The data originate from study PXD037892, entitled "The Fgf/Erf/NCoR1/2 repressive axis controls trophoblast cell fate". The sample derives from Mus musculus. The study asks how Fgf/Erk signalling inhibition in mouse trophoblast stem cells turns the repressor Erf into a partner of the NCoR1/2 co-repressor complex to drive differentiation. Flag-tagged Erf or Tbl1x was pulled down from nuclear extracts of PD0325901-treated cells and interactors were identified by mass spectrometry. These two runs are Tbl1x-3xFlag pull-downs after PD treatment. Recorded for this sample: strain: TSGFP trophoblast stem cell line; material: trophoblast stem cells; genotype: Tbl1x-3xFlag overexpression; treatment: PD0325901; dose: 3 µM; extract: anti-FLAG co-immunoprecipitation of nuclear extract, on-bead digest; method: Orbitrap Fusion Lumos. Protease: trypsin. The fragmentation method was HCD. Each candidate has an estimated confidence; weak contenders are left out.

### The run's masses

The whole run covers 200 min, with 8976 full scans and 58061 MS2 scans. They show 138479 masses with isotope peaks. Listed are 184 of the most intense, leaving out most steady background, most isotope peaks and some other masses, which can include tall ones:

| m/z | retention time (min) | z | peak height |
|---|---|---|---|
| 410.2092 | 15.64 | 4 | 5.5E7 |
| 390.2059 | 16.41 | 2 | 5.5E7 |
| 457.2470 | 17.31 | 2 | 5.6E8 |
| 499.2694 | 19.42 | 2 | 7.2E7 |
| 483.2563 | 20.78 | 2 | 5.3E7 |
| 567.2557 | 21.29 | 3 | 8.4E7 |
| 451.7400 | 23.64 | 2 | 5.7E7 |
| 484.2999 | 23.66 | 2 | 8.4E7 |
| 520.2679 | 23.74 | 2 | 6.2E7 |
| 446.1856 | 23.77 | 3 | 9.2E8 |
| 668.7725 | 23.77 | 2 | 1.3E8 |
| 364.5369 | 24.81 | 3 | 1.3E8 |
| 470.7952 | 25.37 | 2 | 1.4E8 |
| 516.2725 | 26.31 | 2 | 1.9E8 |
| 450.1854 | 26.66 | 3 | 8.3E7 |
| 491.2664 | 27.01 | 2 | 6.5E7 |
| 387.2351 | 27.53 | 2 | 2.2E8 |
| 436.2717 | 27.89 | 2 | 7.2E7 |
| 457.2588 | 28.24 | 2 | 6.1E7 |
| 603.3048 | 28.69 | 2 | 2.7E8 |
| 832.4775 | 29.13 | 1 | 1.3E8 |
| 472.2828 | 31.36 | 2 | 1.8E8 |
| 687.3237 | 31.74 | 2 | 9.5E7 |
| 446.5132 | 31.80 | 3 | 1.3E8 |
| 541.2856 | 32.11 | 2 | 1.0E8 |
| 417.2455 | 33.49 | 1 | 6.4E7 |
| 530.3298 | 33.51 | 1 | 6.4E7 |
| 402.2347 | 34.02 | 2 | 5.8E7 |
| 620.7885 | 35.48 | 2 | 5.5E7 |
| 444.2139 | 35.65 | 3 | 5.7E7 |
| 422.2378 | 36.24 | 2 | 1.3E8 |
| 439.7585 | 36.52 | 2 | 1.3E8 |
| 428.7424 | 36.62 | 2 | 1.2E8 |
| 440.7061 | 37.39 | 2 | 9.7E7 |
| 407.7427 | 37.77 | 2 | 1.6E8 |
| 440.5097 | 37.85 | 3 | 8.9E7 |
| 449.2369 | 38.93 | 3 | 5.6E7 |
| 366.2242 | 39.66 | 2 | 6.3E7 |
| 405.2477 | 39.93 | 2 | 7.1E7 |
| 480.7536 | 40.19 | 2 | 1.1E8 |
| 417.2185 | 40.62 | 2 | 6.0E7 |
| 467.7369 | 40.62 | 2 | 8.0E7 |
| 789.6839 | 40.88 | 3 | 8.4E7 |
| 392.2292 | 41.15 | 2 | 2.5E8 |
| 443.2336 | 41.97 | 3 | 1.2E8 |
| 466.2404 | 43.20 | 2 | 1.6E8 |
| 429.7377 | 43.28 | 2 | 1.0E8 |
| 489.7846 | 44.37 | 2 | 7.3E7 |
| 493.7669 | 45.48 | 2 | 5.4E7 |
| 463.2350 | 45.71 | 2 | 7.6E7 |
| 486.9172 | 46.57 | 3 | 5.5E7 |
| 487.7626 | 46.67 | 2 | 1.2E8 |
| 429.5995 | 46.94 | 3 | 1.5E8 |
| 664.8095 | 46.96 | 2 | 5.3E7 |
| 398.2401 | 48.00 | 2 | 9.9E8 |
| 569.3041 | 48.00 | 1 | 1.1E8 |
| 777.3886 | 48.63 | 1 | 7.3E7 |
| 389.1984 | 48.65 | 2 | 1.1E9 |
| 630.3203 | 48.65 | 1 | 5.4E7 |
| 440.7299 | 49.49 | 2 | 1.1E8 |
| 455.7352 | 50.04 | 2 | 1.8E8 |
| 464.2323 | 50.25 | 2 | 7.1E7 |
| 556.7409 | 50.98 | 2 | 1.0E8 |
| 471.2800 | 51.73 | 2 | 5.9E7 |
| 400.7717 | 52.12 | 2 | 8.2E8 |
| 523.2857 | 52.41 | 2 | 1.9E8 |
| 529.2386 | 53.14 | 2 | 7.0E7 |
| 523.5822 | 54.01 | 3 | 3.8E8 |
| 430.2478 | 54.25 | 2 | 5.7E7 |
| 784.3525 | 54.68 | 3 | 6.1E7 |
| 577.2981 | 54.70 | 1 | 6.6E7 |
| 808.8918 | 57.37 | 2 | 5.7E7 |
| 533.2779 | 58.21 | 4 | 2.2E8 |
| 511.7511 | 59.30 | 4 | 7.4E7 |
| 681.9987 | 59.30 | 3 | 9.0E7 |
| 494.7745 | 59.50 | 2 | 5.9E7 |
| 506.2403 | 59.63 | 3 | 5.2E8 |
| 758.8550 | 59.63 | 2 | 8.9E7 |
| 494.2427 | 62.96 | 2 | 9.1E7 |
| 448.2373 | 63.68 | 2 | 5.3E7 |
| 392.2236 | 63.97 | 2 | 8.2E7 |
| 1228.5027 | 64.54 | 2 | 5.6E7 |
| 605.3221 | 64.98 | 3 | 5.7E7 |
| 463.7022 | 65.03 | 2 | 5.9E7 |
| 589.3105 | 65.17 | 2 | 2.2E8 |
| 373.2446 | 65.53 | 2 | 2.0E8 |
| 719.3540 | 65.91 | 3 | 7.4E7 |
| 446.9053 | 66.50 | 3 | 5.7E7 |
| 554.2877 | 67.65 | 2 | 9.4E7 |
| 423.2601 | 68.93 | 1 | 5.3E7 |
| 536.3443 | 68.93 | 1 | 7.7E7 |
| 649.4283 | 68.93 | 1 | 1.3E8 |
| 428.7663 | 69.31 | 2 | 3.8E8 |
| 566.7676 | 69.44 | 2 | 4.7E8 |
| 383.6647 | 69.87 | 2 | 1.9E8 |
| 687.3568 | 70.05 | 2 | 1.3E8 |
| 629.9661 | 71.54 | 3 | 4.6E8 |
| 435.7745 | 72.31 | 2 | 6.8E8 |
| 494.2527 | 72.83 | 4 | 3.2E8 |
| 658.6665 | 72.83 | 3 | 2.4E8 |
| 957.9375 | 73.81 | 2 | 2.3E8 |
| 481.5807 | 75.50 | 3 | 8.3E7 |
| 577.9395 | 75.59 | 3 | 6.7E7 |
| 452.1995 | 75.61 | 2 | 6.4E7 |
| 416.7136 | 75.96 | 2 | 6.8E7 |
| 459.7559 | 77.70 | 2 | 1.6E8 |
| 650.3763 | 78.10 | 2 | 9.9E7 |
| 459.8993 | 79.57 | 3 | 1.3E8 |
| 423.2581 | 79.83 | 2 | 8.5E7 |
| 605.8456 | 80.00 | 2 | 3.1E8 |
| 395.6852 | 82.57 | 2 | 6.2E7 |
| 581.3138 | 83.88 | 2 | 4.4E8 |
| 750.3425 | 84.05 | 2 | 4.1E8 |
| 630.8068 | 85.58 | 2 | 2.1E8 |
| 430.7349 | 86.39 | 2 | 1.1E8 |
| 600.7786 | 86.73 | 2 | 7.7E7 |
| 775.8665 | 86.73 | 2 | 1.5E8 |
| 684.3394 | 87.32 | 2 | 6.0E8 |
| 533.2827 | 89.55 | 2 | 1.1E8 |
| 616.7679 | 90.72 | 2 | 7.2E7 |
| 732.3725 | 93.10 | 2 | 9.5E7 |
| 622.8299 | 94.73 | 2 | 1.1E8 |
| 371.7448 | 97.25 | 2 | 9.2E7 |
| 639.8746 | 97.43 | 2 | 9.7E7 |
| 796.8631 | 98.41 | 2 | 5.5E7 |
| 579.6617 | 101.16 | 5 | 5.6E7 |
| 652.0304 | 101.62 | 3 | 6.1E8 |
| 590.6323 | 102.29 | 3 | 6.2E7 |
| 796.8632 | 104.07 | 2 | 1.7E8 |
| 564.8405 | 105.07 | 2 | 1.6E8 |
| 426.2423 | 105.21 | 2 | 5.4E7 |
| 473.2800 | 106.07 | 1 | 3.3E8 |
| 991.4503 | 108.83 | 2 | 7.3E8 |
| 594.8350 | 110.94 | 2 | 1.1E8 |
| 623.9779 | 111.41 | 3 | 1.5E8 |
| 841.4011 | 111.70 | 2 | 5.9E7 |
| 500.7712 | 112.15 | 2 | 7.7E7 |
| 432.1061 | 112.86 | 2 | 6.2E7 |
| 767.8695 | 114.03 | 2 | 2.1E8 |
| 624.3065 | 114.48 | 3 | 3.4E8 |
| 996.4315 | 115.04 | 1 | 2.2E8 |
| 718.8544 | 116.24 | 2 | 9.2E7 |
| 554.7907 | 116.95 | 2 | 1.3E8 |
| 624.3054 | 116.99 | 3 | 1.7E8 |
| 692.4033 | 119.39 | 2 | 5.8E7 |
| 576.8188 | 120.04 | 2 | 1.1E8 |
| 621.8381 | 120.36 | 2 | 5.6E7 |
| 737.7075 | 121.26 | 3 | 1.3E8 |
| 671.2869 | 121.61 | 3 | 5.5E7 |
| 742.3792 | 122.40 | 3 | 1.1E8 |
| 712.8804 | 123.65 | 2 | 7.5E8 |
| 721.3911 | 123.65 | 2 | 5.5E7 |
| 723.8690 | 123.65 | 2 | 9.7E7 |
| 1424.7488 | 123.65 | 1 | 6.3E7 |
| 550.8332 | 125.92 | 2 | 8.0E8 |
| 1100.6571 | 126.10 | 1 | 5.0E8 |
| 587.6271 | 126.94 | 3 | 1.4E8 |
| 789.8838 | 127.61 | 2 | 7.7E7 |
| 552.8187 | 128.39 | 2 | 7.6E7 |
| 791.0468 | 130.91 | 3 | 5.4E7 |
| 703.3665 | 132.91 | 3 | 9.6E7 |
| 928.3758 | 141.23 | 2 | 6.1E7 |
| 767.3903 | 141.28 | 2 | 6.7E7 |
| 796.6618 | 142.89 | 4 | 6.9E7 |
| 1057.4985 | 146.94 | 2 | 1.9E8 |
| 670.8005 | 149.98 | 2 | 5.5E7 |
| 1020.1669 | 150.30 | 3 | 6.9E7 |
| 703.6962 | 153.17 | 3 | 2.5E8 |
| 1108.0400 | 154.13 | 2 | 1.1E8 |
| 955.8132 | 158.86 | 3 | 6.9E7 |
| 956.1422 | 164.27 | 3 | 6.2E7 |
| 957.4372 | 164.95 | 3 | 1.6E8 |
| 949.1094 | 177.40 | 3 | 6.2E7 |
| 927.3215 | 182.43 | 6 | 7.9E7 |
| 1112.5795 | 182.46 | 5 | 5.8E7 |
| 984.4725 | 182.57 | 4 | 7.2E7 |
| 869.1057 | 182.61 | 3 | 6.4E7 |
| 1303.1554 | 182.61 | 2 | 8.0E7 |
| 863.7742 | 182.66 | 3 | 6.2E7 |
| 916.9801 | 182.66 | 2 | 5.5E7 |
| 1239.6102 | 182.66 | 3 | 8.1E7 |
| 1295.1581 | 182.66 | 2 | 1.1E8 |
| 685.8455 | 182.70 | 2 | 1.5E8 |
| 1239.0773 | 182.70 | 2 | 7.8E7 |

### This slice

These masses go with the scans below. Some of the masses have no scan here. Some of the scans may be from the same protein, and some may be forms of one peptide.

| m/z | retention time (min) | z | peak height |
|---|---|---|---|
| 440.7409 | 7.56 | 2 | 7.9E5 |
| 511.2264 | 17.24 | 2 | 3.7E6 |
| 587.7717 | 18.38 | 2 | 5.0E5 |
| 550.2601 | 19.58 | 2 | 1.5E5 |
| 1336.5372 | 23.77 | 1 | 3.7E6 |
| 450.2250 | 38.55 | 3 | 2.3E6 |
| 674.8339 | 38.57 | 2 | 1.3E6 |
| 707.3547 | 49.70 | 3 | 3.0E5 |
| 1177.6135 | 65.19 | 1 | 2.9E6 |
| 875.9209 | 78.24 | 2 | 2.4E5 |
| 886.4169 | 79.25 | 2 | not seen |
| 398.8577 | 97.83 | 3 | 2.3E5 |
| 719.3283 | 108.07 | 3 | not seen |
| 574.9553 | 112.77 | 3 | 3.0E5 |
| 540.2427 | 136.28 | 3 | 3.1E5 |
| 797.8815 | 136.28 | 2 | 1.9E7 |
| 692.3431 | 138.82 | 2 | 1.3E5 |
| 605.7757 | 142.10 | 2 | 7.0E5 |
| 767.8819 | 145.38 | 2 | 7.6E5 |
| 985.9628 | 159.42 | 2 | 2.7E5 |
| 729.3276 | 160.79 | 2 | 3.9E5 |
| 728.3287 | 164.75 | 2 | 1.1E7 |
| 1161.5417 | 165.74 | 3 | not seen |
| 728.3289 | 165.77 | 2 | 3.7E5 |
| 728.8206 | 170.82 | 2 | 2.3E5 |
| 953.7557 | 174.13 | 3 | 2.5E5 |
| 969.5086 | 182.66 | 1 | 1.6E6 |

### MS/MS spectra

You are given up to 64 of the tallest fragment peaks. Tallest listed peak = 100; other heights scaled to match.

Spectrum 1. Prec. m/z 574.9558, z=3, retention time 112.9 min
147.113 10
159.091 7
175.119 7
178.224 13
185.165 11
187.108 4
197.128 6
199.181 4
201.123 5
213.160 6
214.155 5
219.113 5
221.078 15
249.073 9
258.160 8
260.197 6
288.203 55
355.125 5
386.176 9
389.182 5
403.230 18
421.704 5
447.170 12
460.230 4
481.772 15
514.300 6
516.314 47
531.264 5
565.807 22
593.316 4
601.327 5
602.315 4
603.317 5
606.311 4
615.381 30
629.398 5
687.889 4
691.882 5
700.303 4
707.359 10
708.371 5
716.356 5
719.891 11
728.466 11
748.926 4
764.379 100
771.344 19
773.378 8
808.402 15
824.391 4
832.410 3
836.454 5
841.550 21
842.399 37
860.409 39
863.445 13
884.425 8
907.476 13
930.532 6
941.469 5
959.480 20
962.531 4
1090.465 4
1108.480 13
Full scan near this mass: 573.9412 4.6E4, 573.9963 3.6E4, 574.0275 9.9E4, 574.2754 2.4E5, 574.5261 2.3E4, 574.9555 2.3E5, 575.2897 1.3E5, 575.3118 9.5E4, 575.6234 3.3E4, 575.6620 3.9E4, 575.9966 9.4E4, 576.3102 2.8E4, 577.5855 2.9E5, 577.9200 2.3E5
Top hit: KVGASASDGSVC(mmts)VLDLR (prob. 99%)
Ion assignments:
175.119 → y1
288.203 → y2
403.230 → y3
516.314 → y4
615.381 → y5
764.379 → y6
863.445 → y7
514.300 → b6
601.327 → b7
716.356 → b8
773.378 → b9
860.409 → b10
959.480 → b11
1108.480 → b12
842.399 → b10-H2O
421.704 → b10-H2O++
941.469 → b11-H2O
1090.465 → b12-H2O
832.410 → a10
185.165 → int. VL-CO
187.108 → int. SV
213.160 → int. VL
221.078 → int. VC(mmts)-CO
249.073 → int. VC(mmts)

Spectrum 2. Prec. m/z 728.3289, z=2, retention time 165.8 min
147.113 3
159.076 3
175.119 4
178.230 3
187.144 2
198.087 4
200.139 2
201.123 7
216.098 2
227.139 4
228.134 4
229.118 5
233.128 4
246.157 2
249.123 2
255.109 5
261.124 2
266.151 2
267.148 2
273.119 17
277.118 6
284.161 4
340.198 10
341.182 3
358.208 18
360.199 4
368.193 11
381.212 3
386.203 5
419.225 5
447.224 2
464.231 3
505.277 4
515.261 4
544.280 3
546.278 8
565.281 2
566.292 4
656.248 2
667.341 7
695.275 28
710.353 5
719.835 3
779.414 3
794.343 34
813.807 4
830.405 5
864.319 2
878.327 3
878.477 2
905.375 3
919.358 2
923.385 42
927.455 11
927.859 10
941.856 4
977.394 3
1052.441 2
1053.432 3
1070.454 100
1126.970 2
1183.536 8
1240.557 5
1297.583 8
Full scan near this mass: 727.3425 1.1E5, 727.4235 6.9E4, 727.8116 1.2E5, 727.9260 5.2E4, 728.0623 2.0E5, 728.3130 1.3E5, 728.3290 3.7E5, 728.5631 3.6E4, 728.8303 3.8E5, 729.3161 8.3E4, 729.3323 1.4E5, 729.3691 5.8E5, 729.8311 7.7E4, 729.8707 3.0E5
Top hit: GTGGIFEVC(mmts)WNAR (prob. 99%)
Ion assignments:
175.119 → y1
246.157 → y2
360.199 → y3
546.278 → y4
695.275 → y5
794.343 → y6
923.385 → y7
1070.454 → y8
1183.536 → y9
1240.557 → y10
1297.583 → y11
159.076 → b2
216.098 → b3
273.119 → b4
386.203 → b5
905.375 → y7-H2O
1052.441 → y8-H2O
1053.432 → y8-NH3
198.087 → b3-H2O
255.109 → b4-H2O
368.193 → b5-H2O
515.261 → b6-H2O
358.208 → a5
201.123 → int. EV-CO
228.134 → int. GGI
229.118 → int. EV
249.123 → int. FE-CO
277.118 → int. FE
447.224 → int. GIFE

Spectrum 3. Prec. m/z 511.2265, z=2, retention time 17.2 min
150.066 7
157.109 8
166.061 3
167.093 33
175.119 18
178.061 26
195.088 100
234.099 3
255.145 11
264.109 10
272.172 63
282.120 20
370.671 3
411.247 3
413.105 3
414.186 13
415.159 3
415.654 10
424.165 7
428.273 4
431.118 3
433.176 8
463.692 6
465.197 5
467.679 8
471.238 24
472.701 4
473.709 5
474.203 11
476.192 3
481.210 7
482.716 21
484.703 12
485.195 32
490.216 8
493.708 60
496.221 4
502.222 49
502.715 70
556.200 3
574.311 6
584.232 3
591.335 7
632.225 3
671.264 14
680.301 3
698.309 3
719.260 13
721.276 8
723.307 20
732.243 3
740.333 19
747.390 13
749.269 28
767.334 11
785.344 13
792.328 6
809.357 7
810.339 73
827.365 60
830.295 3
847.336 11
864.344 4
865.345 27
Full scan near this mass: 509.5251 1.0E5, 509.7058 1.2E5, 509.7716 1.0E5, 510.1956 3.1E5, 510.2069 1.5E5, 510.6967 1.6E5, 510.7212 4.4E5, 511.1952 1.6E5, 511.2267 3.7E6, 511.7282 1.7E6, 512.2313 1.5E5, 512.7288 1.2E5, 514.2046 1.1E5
Top hit: GHSC(mmts)YRPR (prob. 99%)
Ion assignments:
175.119 → y1
272.172 → y2
428.273 → y3
591.335 → y4
740.333 → y5
370.671 → y5++
827.365 → y6
414.186 → y6++
482.716 → y7++
195.088 → b2
282.120 → b3
431.118 → b4
847.336 → b7
157.109 → y1-H2O
255.145 → y2-NH3
411.247 → y3-NH3
574.311 → y4-NH3
723.307 → y5-NH3
809.357 → y6-H2O
810.339 → y6-NH3
473.709 → y7-H2O++
474.203 → y7-NH3++
264.109 → b3-H2O
413.105 → b4-H2O
415.654 → b7-NH3++
167.093 → a2
502.222 → parent-H2O++
502.715 → parent-NH3++
556.200 → int. SC(mmts)YR

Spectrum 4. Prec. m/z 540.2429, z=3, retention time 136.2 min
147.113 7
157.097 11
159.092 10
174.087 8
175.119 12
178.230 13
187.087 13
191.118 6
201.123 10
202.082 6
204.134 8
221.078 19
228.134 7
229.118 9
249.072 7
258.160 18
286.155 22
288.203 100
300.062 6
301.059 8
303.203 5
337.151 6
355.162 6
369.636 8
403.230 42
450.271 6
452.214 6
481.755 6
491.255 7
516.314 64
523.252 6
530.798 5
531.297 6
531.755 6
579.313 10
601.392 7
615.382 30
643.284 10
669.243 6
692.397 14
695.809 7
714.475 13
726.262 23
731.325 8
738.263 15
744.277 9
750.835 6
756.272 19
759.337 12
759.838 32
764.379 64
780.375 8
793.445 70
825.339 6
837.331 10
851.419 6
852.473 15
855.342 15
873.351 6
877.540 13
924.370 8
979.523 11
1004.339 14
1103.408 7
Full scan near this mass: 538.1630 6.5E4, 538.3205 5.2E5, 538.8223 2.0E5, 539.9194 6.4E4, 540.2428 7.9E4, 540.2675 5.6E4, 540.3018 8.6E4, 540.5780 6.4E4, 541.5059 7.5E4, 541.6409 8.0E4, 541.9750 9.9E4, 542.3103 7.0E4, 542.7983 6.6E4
Against scan 1, this peptide measures about 104.14 Da lighter. Shared peaks include that scan's y1, y2, y3, y4, y5 and y6. Shifted by that mass: scan 1's b9 to 669.243 (b8 here), b10 to 756.272 (b9 here), b11 to 855.342 (b10 here), b12 to 1004.339 (b11 here).
Top hit: VGASASDGSVC(mmts)VLDLR, carrying an aluminium ion in place of three protons (+23.958 Da) at an undetermined site (prob. 90%)
Ion assignments:
175.119 → y1
288.203 → y2
403.230 → y3
516.314 → y4
615.382 → y5
764.379 → y6
157.097 → b2
228.134 → b3
669.243 → b8
756.272 → b9
855.342 → b10
1004.339 → b11
1103.408 → b12
738.263 → b9-H2O
837.331 → b10-H2O
201.123 → int. LD-CO
221.078 → int. VC(mmts)-CO
229.118 → int. LD
249.072 → int. VC(mmts)

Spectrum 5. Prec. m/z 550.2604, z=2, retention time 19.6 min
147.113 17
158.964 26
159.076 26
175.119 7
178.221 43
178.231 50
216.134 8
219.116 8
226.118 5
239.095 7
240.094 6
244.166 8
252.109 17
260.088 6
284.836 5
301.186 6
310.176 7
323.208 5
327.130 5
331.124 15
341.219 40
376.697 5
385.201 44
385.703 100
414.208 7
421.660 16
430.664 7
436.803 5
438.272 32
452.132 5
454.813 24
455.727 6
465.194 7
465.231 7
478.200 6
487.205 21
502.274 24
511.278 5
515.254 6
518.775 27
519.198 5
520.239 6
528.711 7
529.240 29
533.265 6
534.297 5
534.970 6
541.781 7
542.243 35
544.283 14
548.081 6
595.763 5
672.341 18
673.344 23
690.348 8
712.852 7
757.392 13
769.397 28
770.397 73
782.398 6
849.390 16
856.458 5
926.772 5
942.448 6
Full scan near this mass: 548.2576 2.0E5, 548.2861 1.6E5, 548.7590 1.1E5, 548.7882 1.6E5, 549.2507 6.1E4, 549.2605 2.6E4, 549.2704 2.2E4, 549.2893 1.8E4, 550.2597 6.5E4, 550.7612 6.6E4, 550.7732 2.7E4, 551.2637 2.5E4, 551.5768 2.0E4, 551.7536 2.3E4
Top hit: ASGDPGAGGASPR (prob. 90%)
Ion assignments:
175.119 → y1
544.283 → y6
672.341 → y8
769.397 → y9
385.201 → y9++
159.076 → b2
331.124 → b4

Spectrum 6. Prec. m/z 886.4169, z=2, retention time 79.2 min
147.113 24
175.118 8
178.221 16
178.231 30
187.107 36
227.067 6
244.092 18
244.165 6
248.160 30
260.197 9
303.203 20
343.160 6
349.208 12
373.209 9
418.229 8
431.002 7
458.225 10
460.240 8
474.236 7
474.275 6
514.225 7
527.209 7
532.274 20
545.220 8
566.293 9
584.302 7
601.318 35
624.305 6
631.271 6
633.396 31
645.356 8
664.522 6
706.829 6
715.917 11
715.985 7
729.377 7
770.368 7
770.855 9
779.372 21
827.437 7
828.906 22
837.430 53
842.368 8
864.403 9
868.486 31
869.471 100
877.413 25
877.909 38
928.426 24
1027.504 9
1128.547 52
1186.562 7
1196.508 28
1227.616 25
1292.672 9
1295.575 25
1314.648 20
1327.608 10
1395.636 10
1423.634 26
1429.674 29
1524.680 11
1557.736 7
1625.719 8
Top hit: DVQDSVTVSNEVQTTK plus a sodium ion in place of a proton (+21.982 Da), site not determined (prob. 90%)
Ion assignments:
147.113 → y1
248.160 → y2
349.208 → y3
928.426 → y8
1027.504 → y9
1128.547 → y10
1227.616 → y11
1314.648 → y12
1429.674 → y13
1557.736 → y14
779.372 → y14++
828.906 → y15++
343.160 → b3
545.220 → b5
1196.508 → b11
1295.575 → b12
1423.634 → b13
1524.680 → b14
1625.719 → b15
460.240 → y4-NH3
706.829 → y13-NH3++
770.368 → y14-H2O++
770.855 → y14-NH3++
527.209 → b5-H2O
187.107 → a2
1395.636 → a13
877.413 → parent-H2O++
877.909 → parent-NH3++
244.092 → int. QD

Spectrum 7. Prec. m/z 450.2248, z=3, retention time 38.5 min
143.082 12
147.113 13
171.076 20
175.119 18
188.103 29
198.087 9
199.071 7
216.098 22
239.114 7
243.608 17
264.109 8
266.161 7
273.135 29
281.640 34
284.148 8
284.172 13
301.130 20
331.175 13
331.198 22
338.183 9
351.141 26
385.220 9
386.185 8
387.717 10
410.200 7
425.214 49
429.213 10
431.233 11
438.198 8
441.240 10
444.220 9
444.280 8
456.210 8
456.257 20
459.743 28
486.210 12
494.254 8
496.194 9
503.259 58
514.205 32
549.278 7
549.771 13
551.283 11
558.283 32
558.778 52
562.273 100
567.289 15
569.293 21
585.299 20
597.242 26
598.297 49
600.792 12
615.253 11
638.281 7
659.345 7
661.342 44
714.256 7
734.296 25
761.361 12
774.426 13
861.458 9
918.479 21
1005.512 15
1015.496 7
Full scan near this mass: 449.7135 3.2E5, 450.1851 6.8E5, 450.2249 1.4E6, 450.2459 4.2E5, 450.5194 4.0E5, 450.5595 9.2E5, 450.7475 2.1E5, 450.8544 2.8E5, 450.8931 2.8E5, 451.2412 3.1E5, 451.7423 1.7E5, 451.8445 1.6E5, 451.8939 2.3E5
Top hit: NTQSGSLVHSYR (prob. 99%)
Ion assignments:
175.119 → y1
338.183 → y2
425.214 → y3
562.273 → y4
281.640 → y4++
661.342 → y5
331.175 → y5++
774.426 → y6
387.717 → y6++
861.458 → y7
431.233 → y7++
918.479 → y8
459.743 → y8++
1005.512 → y9
503.259 → y9++
567.289 → y10++
216.098 → b2
494.254 → y9-H2O++
558.283 → y10-H2O++
558.778 → y10-NH3++
198.087 → b2-H2O
199.071 → b2-NH3
188.103 → a2
444.220 → parent-H2O+++

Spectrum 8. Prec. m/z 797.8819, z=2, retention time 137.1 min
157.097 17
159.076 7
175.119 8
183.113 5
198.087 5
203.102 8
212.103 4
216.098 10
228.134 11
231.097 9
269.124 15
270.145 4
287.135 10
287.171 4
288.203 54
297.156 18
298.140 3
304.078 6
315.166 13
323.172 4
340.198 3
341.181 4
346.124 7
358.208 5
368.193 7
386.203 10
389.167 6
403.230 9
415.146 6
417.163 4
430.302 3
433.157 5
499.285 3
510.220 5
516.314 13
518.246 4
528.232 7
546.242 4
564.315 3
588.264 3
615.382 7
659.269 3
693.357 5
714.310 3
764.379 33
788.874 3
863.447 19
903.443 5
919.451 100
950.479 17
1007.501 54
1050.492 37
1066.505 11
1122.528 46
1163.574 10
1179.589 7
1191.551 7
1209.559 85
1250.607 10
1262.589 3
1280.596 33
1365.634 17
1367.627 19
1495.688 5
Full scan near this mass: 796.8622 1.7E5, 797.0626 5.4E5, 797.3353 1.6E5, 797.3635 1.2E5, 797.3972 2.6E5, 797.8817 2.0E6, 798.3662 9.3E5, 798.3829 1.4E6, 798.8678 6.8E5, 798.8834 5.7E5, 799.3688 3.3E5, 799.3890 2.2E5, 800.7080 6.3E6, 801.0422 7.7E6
Against scan 4, this peptide measures about 23.96 Da lighter. Shared peaks include that scan's b2, b3, y1, y2, y3, y4, y5 and y6.
Top hit: VGASASDGSVC(mmts)VLDLR (prob. 99%)
Ion assignments:
175.119 → y1
288.203 → y2
403.230 → y3
516.314 → y4
615.382 → y5
764.379 → y6
863.447 → y7
950.479 → y8
1007.501 → y9
1122.528 → y10
1209.559 → y11
1280.596 → y12
1367.627 → y13
1495.688 → y15
157.097 → b2
228.134 → b3
315.166 → b4
386.203 → b5
588.264 → b7
499.285 → y4-NH3
1191.551 → y11-H2O
1262.589 → y12-H2O
297.156 → b4-H2O
368.193 → b5-H2O
714.310 → b9-H2O
287.171 → a4
358.208 → a5
788.874 → parent-H2O++
159.076 → int. AS
198.087 → int. GAS-H2O
216.098 → int. GAS
287.135 → int. GASA

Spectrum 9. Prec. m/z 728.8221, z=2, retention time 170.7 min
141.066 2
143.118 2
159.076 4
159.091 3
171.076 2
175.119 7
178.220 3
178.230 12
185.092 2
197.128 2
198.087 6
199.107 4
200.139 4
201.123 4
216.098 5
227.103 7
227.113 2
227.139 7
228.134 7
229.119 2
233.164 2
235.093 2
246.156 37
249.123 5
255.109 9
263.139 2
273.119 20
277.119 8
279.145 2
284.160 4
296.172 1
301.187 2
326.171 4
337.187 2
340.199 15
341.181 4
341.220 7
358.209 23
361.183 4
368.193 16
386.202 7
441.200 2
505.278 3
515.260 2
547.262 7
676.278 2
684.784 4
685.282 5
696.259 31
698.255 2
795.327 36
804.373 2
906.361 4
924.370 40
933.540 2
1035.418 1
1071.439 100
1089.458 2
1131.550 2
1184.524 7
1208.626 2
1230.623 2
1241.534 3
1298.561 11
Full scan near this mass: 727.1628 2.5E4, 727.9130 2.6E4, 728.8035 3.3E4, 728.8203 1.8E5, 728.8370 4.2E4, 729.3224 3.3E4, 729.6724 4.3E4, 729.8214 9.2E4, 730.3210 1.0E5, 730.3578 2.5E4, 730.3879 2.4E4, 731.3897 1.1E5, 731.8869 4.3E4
Relative to scan 2, this peptide measures about 0.99 Da heavier. Recurring here: that scan's b2, b3, b4, b5, y1 and y2. Moved by the same mass: that scan's y3 to 361.183, y4 to 547.262, y5 to 696.259, y6 to 795.327, y7 to 924.370.
Top hit: GTGGIFEVC(mmts)WN(deam)AR (prob. 99%)
Ion assignments:
175.119 → y1
246.156 → y2
361.183 → y3
547.262 → y4
696.259 → y5
795.327 → y6
924.370 → y7
1071.439 → y8
1184.524 → y9
1241.534 → y10
1298.561 → y11
159.076 → b2
216.098 → b3
273.119 → b4
386.202 → b5
906.361 → y7-H2O
141.066 → b2-H2O
198.087 → b3-H2O
255.109 → b4-H2O
368.193 → b5-H2O
515.260 → b6-H2O
358.209 → a5
201.123 → int. EV-CO
228.134 → int. GGI
229.119 → int. EV
249.123 → int. FE-CO
277.119 → int. FE
159.091 → W immonium

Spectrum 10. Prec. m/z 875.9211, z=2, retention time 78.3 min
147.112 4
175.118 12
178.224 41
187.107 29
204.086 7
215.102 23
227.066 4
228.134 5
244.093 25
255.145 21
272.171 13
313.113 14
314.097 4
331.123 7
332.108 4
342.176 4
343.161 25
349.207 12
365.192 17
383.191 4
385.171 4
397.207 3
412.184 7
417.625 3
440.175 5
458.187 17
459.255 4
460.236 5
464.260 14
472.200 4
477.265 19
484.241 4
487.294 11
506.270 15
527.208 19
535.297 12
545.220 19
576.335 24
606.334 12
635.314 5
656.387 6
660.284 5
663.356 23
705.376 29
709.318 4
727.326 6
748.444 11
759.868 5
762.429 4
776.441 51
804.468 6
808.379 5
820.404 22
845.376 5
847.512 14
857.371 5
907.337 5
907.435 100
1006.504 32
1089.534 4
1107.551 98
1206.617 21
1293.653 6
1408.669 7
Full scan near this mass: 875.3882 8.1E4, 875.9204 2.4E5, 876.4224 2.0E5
Relative to scan 6, the neutral mass is about 20.99 Da lighter. Shared peaks include scan 6's b3, b5, y1 and y3. Shifted by that mass: that scan's y8 to 907.435, y9 to 1006.504, y10 to 1107.551, y11 to 1206.617, y12 to 1293.653.
Top hit: DVQDSVTVSN(deam)EVQTTK (prob. 99%)
Ion assignments:
147.112 → y1
349.207 → y3
477.265 → y4
576.335 → y5
705.376 → y6
820.404 → y7
907.435 → y8
1006.504 → y9
1107.551 → y10
1206.617 → y11
1293.653 → y12
1408.669 → y13
215.102 → b2
343.161 → b3
458.187 → b4
545.220 → b5
459.255 → y4-H2O
460.236 → y4-NH3
1089.534 → y10-H2O
759.868 → y14-H2O++
440.175 → b4-H2O
527.208 → b5-H2O
727.326 → b7-H2O
187.107 → a2
228.134 → int. VQ
244.093 → int. QD
313.113 → int. QDS-H2O
314.097 → int. SN(deam)E-H2O
331.123 → int. QDS
332.108 → int. SN(deam)E
472.200 → int. N(deam)EVQ

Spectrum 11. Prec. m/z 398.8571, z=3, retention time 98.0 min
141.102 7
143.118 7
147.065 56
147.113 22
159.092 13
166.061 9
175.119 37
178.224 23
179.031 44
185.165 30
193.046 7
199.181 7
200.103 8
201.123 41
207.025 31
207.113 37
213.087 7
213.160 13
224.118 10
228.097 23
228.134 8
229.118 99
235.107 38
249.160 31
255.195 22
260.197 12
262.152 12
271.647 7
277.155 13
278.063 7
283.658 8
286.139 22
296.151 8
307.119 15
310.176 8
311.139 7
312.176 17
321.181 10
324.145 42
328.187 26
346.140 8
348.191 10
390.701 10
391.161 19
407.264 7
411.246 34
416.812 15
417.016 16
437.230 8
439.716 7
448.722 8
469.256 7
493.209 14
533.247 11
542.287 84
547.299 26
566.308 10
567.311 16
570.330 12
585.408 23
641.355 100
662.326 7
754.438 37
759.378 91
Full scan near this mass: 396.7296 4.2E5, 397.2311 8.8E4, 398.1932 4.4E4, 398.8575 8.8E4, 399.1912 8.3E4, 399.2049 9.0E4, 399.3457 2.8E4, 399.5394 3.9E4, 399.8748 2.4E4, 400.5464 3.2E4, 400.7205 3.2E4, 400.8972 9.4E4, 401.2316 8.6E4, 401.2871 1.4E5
Top hit: GC(mmts)AYIVMVHR (prob. 99%)
Ion assignments:
175.119 → y1
312.176 → y2
411.246 → y3
542.287 → y4
271.647 → y4++
641.355 → y5
321.181 → y5++
754.438 → y6
207.025 → b2
278.063 → b3
179.031 → a2
348.191 → int. AYI
Another precursor seems to contribute: IWHPDWVSR, charge 3, m/z 399.20; its peaks: y2 262.152, b3 437.230, y4 547.299, y5 662.326, y6 759.378

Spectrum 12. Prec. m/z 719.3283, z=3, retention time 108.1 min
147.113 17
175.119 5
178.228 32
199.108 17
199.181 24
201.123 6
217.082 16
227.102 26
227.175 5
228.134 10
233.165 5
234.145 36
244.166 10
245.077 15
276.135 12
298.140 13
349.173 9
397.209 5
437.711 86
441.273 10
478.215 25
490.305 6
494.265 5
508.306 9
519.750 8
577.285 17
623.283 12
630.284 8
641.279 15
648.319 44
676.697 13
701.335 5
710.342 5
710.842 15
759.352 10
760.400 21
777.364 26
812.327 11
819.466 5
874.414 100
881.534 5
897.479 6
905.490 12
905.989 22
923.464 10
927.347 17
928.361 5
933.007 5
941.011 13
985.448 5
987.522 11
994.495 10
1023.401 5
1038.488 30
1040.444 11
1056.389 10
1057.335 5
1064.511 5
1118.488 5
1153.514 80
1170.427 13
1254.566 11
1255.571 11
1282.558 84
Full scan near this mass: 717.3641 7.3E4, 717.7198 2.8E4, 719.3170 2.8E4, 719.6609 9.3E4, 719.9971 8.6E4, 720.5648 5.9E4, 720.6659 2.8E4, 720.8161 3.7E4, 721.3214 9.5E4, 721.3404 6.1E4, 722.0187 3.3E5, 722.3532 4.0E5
Top hit: LLDRFDYDDEPEAVEDSK (prob. 99%)
Ion assignments:
147.113 → y1
234.145 → y2
349.173 → y3
478.215 → y4
577.285 → y5
648.319 → y6
777.364 → y7
874.414 → y8
437.711 → y8++
1118.488 → y10
227.175 → b2
760.400 → b6
923.464 → b7
1038.488 → b8
519.750 → b8++
1153.514 → b9
1282.558 → b10
759.352 → y7-H2O
985.448 → y9-H2O
199.181 → a2
1254.566 → a10
199.108 → int. EP-CO
217.082 → int. DE-CO
227.102 → int. EP
245.077 → int. DE
298.140 → int. PEA
397.209 → int. PEAV
641.279 → int. PEAVED
1255.571 → a10 13C

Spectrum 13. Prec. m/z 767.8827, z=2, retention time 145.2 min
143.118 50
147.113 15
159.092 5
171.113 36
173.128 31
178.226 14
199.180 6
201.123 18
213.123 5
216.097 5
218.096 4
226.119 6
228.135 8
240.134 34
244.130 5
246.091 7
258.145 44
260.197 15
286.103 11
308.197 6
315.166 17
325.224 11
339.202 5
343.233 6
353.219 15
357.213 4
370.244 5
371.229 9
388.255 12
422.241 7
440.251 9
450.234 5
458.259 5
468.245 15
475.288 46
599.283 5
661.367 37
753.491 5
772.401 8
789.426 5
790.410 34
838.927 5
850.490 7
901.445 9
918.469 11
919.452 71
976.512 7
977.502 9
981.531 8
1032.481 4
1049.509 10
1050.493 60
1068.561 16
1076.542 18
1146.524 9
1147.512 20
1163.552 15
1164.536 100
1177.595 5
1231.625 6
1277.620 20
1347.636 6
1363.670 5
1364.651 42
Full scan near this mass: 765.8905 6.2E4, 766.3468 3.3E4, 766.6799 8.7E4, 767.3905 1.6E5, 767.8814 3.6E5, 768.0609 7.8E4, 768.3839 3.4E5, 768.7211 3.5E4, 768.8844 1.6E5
Top hit: no peptide assigned

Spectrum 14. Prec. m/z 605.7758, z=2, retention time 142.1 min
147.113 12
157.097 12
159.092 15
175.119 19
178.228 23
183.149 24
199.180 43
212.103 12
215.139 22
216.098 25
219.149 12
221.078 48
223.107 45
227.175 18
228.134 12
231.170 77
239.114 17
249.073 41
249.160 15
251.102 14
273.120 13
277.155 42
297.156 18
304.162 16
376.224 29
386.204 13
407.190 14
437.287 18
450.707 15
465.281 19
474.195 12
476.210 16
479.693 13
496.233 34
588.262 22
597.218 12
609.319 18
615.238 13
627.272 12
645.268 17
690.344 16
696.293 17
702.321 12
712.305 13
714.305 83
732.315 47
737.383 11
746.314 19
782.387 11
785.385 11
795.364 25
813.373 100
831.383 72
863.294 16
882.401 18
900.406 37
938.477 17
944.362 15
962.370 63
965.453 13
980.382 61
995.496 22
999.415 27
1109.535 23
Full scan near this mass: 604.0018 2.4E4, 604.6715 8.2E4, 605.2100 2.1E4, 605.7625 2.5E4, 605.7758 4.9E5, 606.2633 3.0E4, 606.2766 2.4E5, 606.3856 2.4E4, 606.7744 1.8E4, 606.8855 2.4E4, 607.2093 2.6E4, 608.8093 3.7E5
Relative to scan 8, this peptide measures about 384.21 Da lighter. Recurring here: that scan's b2, b3, b5 and b7. Moved by the same mass: that scan's y5 to 231.170 (y2 here).
Top hit: VGASASDGSVC(mmts)VL (prob. 99%)
Ion assignments:
231.170 → y2
157.097 → b2
228.134 → b3
386.204 → b5
588.262 → b7
732.315 → b9
831.383 → b10
980.382 → b11
297.156 → b4-H2O
627.272 → b8-H2O
714.305 → b9-H2O
813.373 → b10-H2O
962.370 → b11-H2O
216.098 → int. GAS

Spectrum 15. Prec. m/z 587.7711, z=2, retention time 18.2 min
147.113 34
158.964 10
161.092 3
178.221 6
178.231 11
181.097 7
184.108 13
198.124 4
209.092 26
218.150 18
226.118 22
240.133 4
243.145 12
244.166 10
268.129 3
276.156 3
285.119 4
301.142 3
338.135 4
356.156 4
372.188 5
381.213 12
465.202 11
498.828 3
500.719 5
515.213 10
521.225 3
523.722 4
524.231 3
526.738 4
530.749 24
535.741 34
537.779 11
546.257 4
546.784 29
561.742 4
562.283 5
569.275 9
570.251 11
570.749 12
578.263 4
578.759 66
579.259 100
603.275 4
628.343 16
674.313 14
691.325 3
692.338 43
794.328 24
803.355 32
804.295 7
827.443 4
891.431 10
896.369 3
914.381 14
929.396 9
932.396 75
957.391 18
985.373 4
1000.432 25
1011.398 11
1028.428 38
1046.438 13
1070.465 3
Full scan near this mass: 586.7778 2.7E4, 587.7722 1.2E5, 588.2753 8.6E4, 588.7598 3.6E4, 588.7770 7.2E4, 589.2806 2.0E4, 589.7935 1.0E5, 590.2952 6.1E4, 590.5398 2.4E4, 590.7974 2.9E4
Top hit: NKEEAAEYAK + a sodium ion in place of a proton (+21.982 Da) (site open) (prob. 90%)
Ion assignments:
147.113 → y1
218.150 → y2
381.213 → y3
603.275 → y5
674.313 → y6
803.355 → y7
932.396 → y8
530.749 → y9++
243.145 → b2
372.188 → b3
794.328 → b7
957.391 → b8
1028.428 → b9
515.213 → y4-NH3
914.381 → y8-H2O
226.118 → b2-NH3
1011.398 → b9-NH3
929.396 → a8
1000.432 → a9
578.759 → parent-H2O++
579.259 → parent-NH3++

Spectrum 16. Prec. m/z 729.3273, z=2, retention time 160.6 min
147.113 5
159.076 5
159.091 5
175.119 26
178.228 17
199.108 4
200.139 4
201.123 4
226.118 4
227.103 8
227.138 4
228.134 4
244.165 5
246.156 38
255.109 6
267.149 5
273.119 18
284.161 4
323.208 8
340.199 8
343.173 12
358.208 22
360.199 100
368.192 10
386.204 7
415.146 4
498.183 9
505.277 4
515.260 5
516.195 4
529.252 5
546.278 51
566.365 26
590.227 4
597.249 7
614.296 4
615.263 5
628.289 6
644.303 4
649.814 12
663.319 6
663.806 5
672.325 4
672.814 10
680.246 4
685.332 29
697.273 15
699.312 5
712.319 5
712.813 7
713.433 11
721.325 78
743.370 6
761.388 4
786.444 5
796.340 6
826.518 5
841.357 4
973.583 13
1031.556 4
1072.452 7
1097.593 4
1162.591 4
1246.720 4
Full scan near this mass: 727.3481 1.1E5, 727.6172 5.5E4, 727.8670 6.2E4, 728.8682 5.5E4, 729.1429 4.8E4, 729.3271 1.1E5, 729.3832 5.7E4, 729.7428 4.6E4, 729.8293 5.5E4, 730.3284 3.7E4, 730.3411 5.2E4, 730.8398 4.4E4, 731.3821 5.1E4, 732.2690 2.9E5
Against scan 2, the neutral mass is about 2.00 Da heavier. Shared peaks include that scan's b2, b4, b5, y1, y2, y3 and y4. Shifted by that mass: that scan's y5 to 697.273, y6 to 796.340, y8 to 1072.452.
Top hit: GTGGIFEVC(triox)WNAR (prob. 90%)
Ion assignments:
175.119 → y1
246.156 → y2
360.199 → y3
546.278 → y4
697.273 → y5
796.340 → y6
1072.452 → y8
159.076 → b2
273.119 → b4
386.204 → b5
761.388 → b8
343.173 → y3-NH3
529.252 → y4-NH3
680.246 → y5-NH3
255.109 → b4-H2O
368.192 → b5-H2O
515.260 → b6-H2O
644.303 → b7-H2O
743.370 → b8-H2O
358.208 → a5
228.134 → int. GGI
159.091 → W immonium

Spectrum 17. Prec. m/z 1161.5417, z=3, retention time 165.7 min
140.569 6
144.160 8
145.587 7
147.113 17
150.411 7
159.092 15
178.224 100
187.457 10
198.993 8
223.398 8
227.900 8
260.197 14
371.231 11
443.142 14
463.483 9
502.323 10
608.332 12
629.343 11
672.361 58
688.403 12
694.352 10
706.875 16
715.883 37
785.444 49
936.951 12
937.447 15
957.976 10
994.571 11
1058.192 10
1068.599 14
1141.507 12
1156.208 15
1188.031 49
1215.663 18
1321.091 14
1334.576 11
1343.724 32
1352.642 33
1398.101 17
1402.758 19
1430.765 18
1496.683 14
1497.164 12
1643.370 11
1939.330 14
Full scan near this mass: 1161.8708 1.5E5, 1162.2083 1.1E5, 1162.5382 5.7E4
Top hit: (pyro)-QLPVAHRPSVFQSPDDDEEEDYEQWLEIK (prob. 90%)
Ion assignments:
147.113 → y1
260.197 → y2
502.323 → y4
688.403 → y5
1352.642 → y10
629.343 → b6
785.444 → b7
1068.599 → b10
1215.663 → b11
608.332 → b11++
1343.724 → b12
672.361 → b12++
1430.765 → b13
715.883 → b13++
936.951 → b17++
1188.031 → b21++
1398.101 → b24++
371.231 → y3-H2O
706.875 → b13-H2O++
1402.758 → a13
443.142 → int. PDDD
159.092 → W immonium
937.447 → b17++ 13C

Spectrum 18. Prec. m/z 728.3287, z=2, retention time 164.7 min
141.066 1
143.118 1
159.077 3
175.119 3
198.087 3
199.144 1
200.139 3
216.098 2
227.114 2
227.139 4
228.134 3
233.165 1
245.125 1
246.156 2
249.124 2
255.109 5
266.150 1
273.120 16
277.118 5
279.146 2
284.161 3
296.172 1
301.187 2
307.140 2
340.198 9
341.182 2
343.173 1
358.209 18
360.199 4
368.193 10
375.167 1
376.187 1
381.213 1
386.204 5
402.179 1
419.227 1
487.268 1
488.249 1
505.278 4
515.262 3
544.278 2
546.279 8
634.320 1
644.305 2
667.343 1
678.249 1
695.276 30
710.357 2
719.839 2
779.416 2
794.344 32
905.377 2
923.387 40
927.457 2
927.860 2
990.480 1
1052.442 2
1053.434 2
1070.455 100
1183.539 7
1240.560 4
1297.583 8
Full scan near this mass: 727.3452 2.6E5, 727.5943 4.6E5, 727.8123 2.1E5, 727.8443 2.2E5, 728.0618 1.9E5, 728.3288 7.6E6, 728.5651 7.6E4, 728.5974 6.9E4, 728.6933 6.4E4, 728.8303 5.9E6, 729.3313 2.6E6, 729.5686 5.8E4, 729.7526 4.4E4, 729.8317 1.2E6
Same precursor as scan 2. The peaks in common include scan 2's y4, y5, y6, y7, y8, y9, y10 and y11.
Top hit: GTGGIFEVC(mmts)WNAR (prob. 99%)
Ion assignments:
175.119 → y1
246.156 → y2
360.199 → y3
546.279 → y4
695.276 → y5
794.344 → y6
923.387 → y7
1070.455 → y8
1183.539 → y9
1240.560 → y10
1297.583 → y11
159.077 → b2
216.098 → b3
273.120 → b4
386.204 → b5
343.173 → y3-NH3
678.249 → y5-NH3
905.377 → y7-H2O
1052.442 → y8-H2O
1053.434 → y8-NH3
141.066 → b2-H2O
198.087 → b3-H2O
255.109 → b4-H2O
368.193 → b5-H2O
515.262 → b6-H2O
644.305 → b7-H2O
245.125 → a4
358.209 → a5
228.134 → int. GGI
249.124 → int. FE-CO
277.118 → int. FE
376.187 → int. FEV

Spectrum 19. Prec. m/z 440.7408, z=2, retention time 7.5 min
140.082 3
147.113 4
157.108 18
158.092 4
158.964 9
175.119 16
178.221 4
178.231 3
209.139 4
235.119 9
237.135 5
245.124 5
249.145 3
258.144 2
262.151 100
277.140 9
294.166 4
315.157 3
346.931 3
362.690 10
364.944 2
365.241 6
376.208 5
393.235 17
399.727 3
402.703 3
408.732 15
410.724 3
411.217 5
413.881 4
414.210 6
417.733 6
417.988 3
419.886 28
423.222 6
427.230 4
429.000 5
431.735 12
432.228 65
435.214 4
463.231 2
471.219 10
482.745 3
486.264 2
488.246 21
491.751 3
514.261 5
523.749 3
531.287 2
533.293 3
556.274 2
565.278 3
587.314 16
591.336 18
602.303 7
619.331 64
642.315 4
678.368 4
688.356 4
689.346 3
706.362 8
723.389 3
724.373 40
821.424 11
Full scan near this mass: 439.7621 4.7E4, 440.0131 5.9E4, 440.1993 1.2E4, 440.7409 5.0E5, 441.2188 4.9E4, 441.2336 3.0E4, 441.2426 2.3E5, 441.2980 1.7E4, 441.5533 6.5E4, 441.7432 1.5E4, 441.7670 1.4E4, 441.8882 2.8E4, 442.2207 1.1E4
Top hit: RHVPESR (prob. 99%)
Ion assignments:
175.119 → y1
262.151 → y2
488.246 → y4
587.314 → y5
724.373 → y6
362.690 → y6++
294.166 → b2
393.235 → b3
619.331 → b5
706.362 → b6
157.108 → y1-H2O
158.092 → y1-NH3
245.124 → y2-NH3
471.219 → y4-NH3
277.140 → b2-NH3
376.208 → b3-NH3
237.135 → b4-NH3++
602.303 → b5-NH3
688.356 → b6-H2O
365.241 → a3
591.336 → a5
678.368 → a6
431.735 → parent-H2O++
432.228 → parent-NH3++
463.231 → int. HVPE

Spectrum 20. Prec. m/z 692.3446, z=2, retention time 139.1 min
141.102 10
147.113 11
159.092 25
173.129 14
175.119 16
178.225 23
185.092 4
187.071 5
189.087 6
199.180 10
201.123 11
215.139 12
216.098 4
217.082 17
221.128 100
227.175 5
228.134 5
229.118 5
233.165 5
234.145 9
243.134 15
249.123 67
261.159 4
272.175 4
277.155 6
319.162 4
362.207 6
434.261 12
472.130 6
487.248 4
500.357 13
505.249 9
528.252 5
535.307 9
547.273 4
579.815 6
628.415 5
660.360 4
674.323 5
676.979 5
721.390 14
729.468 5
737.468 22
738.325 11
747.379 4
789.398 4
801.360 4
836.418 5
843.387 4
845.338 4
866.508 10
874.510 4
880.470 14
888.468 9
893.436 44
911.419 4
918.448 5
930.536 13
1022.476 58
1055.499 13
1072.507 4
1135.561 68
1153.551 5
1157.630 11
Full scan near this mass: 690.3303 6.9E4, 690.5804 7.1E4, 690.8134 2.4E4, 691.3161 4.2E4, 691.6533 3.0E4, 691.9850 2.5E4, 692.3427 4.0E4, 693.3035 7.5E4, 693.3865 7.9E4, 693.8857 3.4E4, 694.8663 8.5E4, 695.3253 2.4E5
Top hit: TFLEGDWTSLSK (prob. 99%)
Ion assignments:
147.113 → y1
234.145 → y2
434.261 → y4
535.307 → y5
721.390 → y6
836.418 → y7
893.436 → y8
1022.476 → y9
1135.561 → y10
249.123 → b2
362.207 → b3
221.128 → a2
173.129 → int. SL-CO
187.071 → int. EG
189.087 → int. TS
201.123 → int. SL
215.139 → int. LE-CO
233.165 → int. FL-CO
243.134 → int. LE
261.159 → int. FL
159.092 → W immonium

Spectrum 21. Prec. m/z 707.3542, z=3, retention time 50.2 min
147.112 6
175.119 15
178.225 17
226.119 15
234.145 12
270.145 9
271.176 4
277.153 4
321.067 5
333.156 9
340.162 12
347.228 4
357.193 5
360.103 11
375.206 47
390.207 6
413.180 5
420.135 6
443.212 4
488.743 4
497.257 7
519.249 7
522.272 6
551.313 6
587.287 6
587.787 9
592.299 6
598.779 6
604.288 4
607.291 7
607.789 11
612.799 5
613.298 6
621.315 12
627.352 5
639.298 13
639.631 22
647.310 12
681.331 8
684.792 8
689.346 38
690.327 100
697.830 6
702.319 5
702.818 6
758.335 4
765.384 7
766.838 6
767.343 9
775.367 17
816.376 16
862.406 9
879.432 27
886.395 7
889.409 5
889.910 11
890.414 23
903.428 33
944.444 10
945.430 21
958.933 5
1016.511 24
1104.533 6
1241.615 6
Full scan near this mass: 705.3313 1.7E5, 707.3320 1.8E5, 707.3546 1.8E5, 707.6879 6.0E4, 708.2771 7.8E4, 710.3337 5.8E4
Top hit: TPHSTLQNPQIQQQESQR (prob. 99%)
Ion assignments:
175.119 → y1
390.207 → y3
519.249 → y4
647.310 → y5
775.367 → y6
903.428 → y7
1016.511 → y8
1241.615 → y10
621.315 → y10++
765.384 → b7
879.432 → b8
488.743 → b9++
1104.533 → b10
758.335 → y6-NH3
886.395 → y7-NH3
443.212 → y7-H2O++
612.799 → y10-NH3++
862.406 → b8-NH3
340.162 → int. QNP
613.298 → y10-NH3++ 13C

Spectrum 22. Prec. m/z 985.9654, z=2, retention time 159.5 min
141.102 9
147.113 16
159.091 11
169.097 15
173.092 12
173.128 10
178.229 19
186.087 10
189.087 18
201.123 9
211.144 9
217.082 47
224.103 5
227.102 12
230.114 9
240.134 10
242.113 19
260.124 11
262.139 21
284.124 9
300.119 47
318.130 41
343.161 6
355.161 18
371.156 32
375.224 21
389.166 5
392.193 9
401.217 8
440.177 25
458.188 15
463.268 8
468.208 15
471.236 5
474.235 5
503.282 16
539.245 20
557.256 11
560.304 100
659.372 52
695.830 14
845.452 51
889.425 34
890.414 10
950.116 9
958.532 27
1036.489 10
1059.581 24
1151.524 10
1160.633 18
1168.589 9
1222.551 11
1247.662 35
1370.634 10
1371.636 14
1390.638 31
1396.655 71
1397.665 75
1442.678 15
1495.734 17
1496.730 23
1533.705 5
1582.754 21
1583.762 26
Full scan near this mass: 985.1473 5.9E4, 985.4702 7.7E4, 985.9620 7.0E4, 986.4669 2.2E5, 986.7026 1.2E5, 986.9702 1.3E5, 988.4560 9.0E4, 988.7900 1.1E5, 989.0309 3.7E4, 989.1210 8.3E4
Top hit: SETASVC(mmts)STTLWVGQLDK (prob. 99%)
Ion assignments:
147.113 → y1
262.139 → y2
375.224 → y3
503.282 → y4
560.304 → y5
659.372 → y6
845.452 → y7
958.532 → y8
1059.581 → y9
1160.633 → y10
1247.662 → y11
1396.655 → y12
1495.734 → y13
1582.754 → y14
217.082 → b2
318.130 → b3
389.166 → b4
300.119 → b3-H2O
371.156 → b4-H2O
458.188 → b5-H2O
557.256 → b6-H2O
189.087 → a2
173.092 → int. TA
186.087 → int. GQ
242.113 → int. TAS-H2O
260.124 → int. TAS
401.217 → int. TLW
471.236 → int. WVGQ
159.091 → W immonium
1397.665 → y12 13C
1496.730 → y13 13C
1583.762 → y14 13C

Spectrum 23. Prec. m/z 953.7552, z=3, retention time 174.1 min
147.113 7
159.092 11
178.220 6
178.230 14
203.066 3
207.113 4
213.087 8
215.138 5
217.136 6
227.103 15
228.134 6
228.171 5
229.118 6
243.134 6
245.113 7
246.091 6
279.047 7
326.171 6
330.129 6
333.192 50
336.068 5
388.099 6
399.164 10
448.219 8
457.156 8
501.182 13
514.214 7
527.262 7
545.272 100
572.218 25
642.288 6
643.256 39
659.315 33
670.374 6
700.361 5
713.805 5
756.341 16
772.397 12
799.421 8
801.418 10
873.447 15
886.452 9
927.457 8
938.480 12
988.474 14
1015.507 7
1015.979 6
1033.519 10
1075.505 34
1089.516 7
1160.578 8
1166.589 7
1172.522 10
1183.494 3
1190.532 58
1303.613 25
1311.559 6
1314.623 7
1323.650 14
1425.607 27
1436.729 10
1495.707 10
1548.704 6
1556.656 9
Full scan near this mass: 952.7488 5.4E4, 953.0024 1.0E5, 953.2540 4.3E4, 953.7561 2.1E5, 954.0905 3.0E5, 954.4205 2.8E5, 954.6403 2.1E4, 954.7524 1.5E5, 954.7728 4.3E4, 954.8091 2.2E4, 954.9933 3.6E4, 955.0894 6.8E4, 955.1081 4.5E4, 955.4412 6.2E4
Top hit: VKAEELESFC(mmts)EGGMLDSDTLNPDWK (prob. 99%)
Ion assignments:
147.113 → y1
333.192 → y2
448.219 → y3
545.272 → y4
659.315 → y5
772.397 → y6
873.447 → y7
988.474 → y8
1075.505 → y9
1190.532 → y10
1303.613 → y11
1548.704 → y14
228.171 → b2
670.374 → b6
799.421 → b7
886.452 → b8
1033.519 → b9
1311.559 → b11
1425.607 → b13
1556.656 → b14
527.262 → y4-H2O
642.288 → y5-NH3
1172.522 → y10-H2O
1015.507 → b9-H2O
203.066 → int. DS
213.087 → int. PD
215.138 → int. TL
228.134 → int. LN
229.118 → int. LD
243.134 → int. EL
246.091 → int. GGM
279.047 → int. C(mmts)E
330.129 → int. AEE
336.068 → int. C(mmts)EG
399.164 → int. PDW
159.092 → W immonium

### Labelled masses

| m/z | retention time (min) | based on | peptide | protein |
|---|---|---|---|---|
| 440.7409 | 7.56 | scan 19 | RHVPESR | Scaf4 |
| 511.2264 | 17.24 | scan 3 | GHSC(mmts)YRPR | Rps6 |
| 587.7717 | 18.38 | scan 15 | NKEEAAEYAK, carrying a sodium ion in place of a proton (+21.982 Da) at an undetermined site | Rps6 |
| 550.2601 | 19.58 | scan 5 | ASGDPGAGGASPR | Rbm15b |
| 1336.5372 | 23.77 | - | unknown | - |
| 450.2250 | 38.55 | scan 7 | NTQSGSLVHSYR | Tbl1x |
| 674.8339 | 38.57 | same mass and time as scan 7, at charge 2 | NTQSGSLVHSYR | Tbl1x |
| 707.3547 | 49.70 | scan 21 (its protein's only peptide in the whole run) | TPHSTLQNPQIQQQESQR | Tcf7 (rests on one peptide) |
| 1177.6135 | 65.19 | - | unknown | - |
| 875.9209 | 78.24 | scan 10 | DVQDSVTVSN(deam)EVQTTK | Capza1 |
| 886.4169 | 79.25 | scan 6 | DVQDSVTVSNEVQTTK with a sodium ion in place of a proton (+21.982 Da) (unlocalised) | Capza1 |
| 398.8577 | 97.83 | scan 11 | GC(mmts)AYIVMVHR | Scaf4 |
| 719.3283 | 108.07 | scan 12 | LLDRFDYDDEPEAVEDSK | Scaf4 |
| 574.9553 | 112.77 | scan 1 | KVGASASDGSVC(mmts)VLDLR | Tbl1x (or a close relative) |
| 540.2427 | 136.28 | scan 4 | VGASASDGSVC(mmts)VLDLR and an aluminium ion in place of three protons (+23.958 Da), position not fixed by the fragments | Tbl1x (or a close relative) |
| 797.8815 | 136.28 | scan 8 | VGASASDGSVC(mmts)VLDLR | Tbl1x (or a close relative) |
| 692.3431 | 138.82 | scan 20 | TFLEGDWTSLSK | Rbm15b |
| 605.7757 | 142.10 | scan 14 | VGASASDGSVC(mmts)VL | Tbl1x (or a close relative) |
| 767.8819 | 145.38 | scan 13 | unknown | - |
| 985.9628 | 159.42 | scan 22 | SETASVC(mmts)STTLWVGQLDK | Scaf4 |
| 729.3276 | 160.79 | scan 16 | GTGGIFEVC(triox)WNAR | Tbl1x |
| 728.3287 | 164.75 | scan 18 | GTGGIFEVC(mmts)WNAR | Tbl1x |
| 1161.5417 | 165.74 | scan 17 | (pyro)-QLPVAHRPSVFQSPDDDEEEDYEQWLEIK | Sugp1 |
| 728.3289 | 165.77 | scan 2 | GTGGIFEVC(mmts)WNAR | Tbl1x |
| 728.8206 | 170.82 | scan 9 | GTGGIFEVC(mmts)WN(deam)AR | Tbl1x |
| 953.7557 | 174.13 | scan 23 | VKAEELESFC(mmts)EGGMLDSDTLNPDWK | Scaf4 |
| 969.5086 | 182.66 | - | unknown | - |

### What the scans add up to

- Scans 1, 2, 4, 7, 8, 9, 14, 16 and 18: 5 peptides of F-box-like/WD repeat-containing protein TBL1X (Tbl1x, Q9QXE7). These scans cover residues 483-507 and 510-526 of its 527 residues. 3 of the peptides could also come from a close relative.
- Scans 3 and 15: 2 peptides of Small ribosomal subunit protein eS6 (Rps6, P62754). These scans cover residues 80-87 and 202-211 of its 249 residues.
- Scans 5 and 20: 2 peptides of Putative RNA-binding protein 15B (Rbm15b, Q6PHZ5). These scans cover residues 97-109 and 541-552 of its 887 residues.
- Scans 11, 12, 19, 22 and 23: 5 peptides of SR-related and CTD-associated factor 4 (Scaf4, Q7TSH6). These scans cover residues 251-268, 491-497, 561-578, 605-614 and 668-692 of its 1183 residues.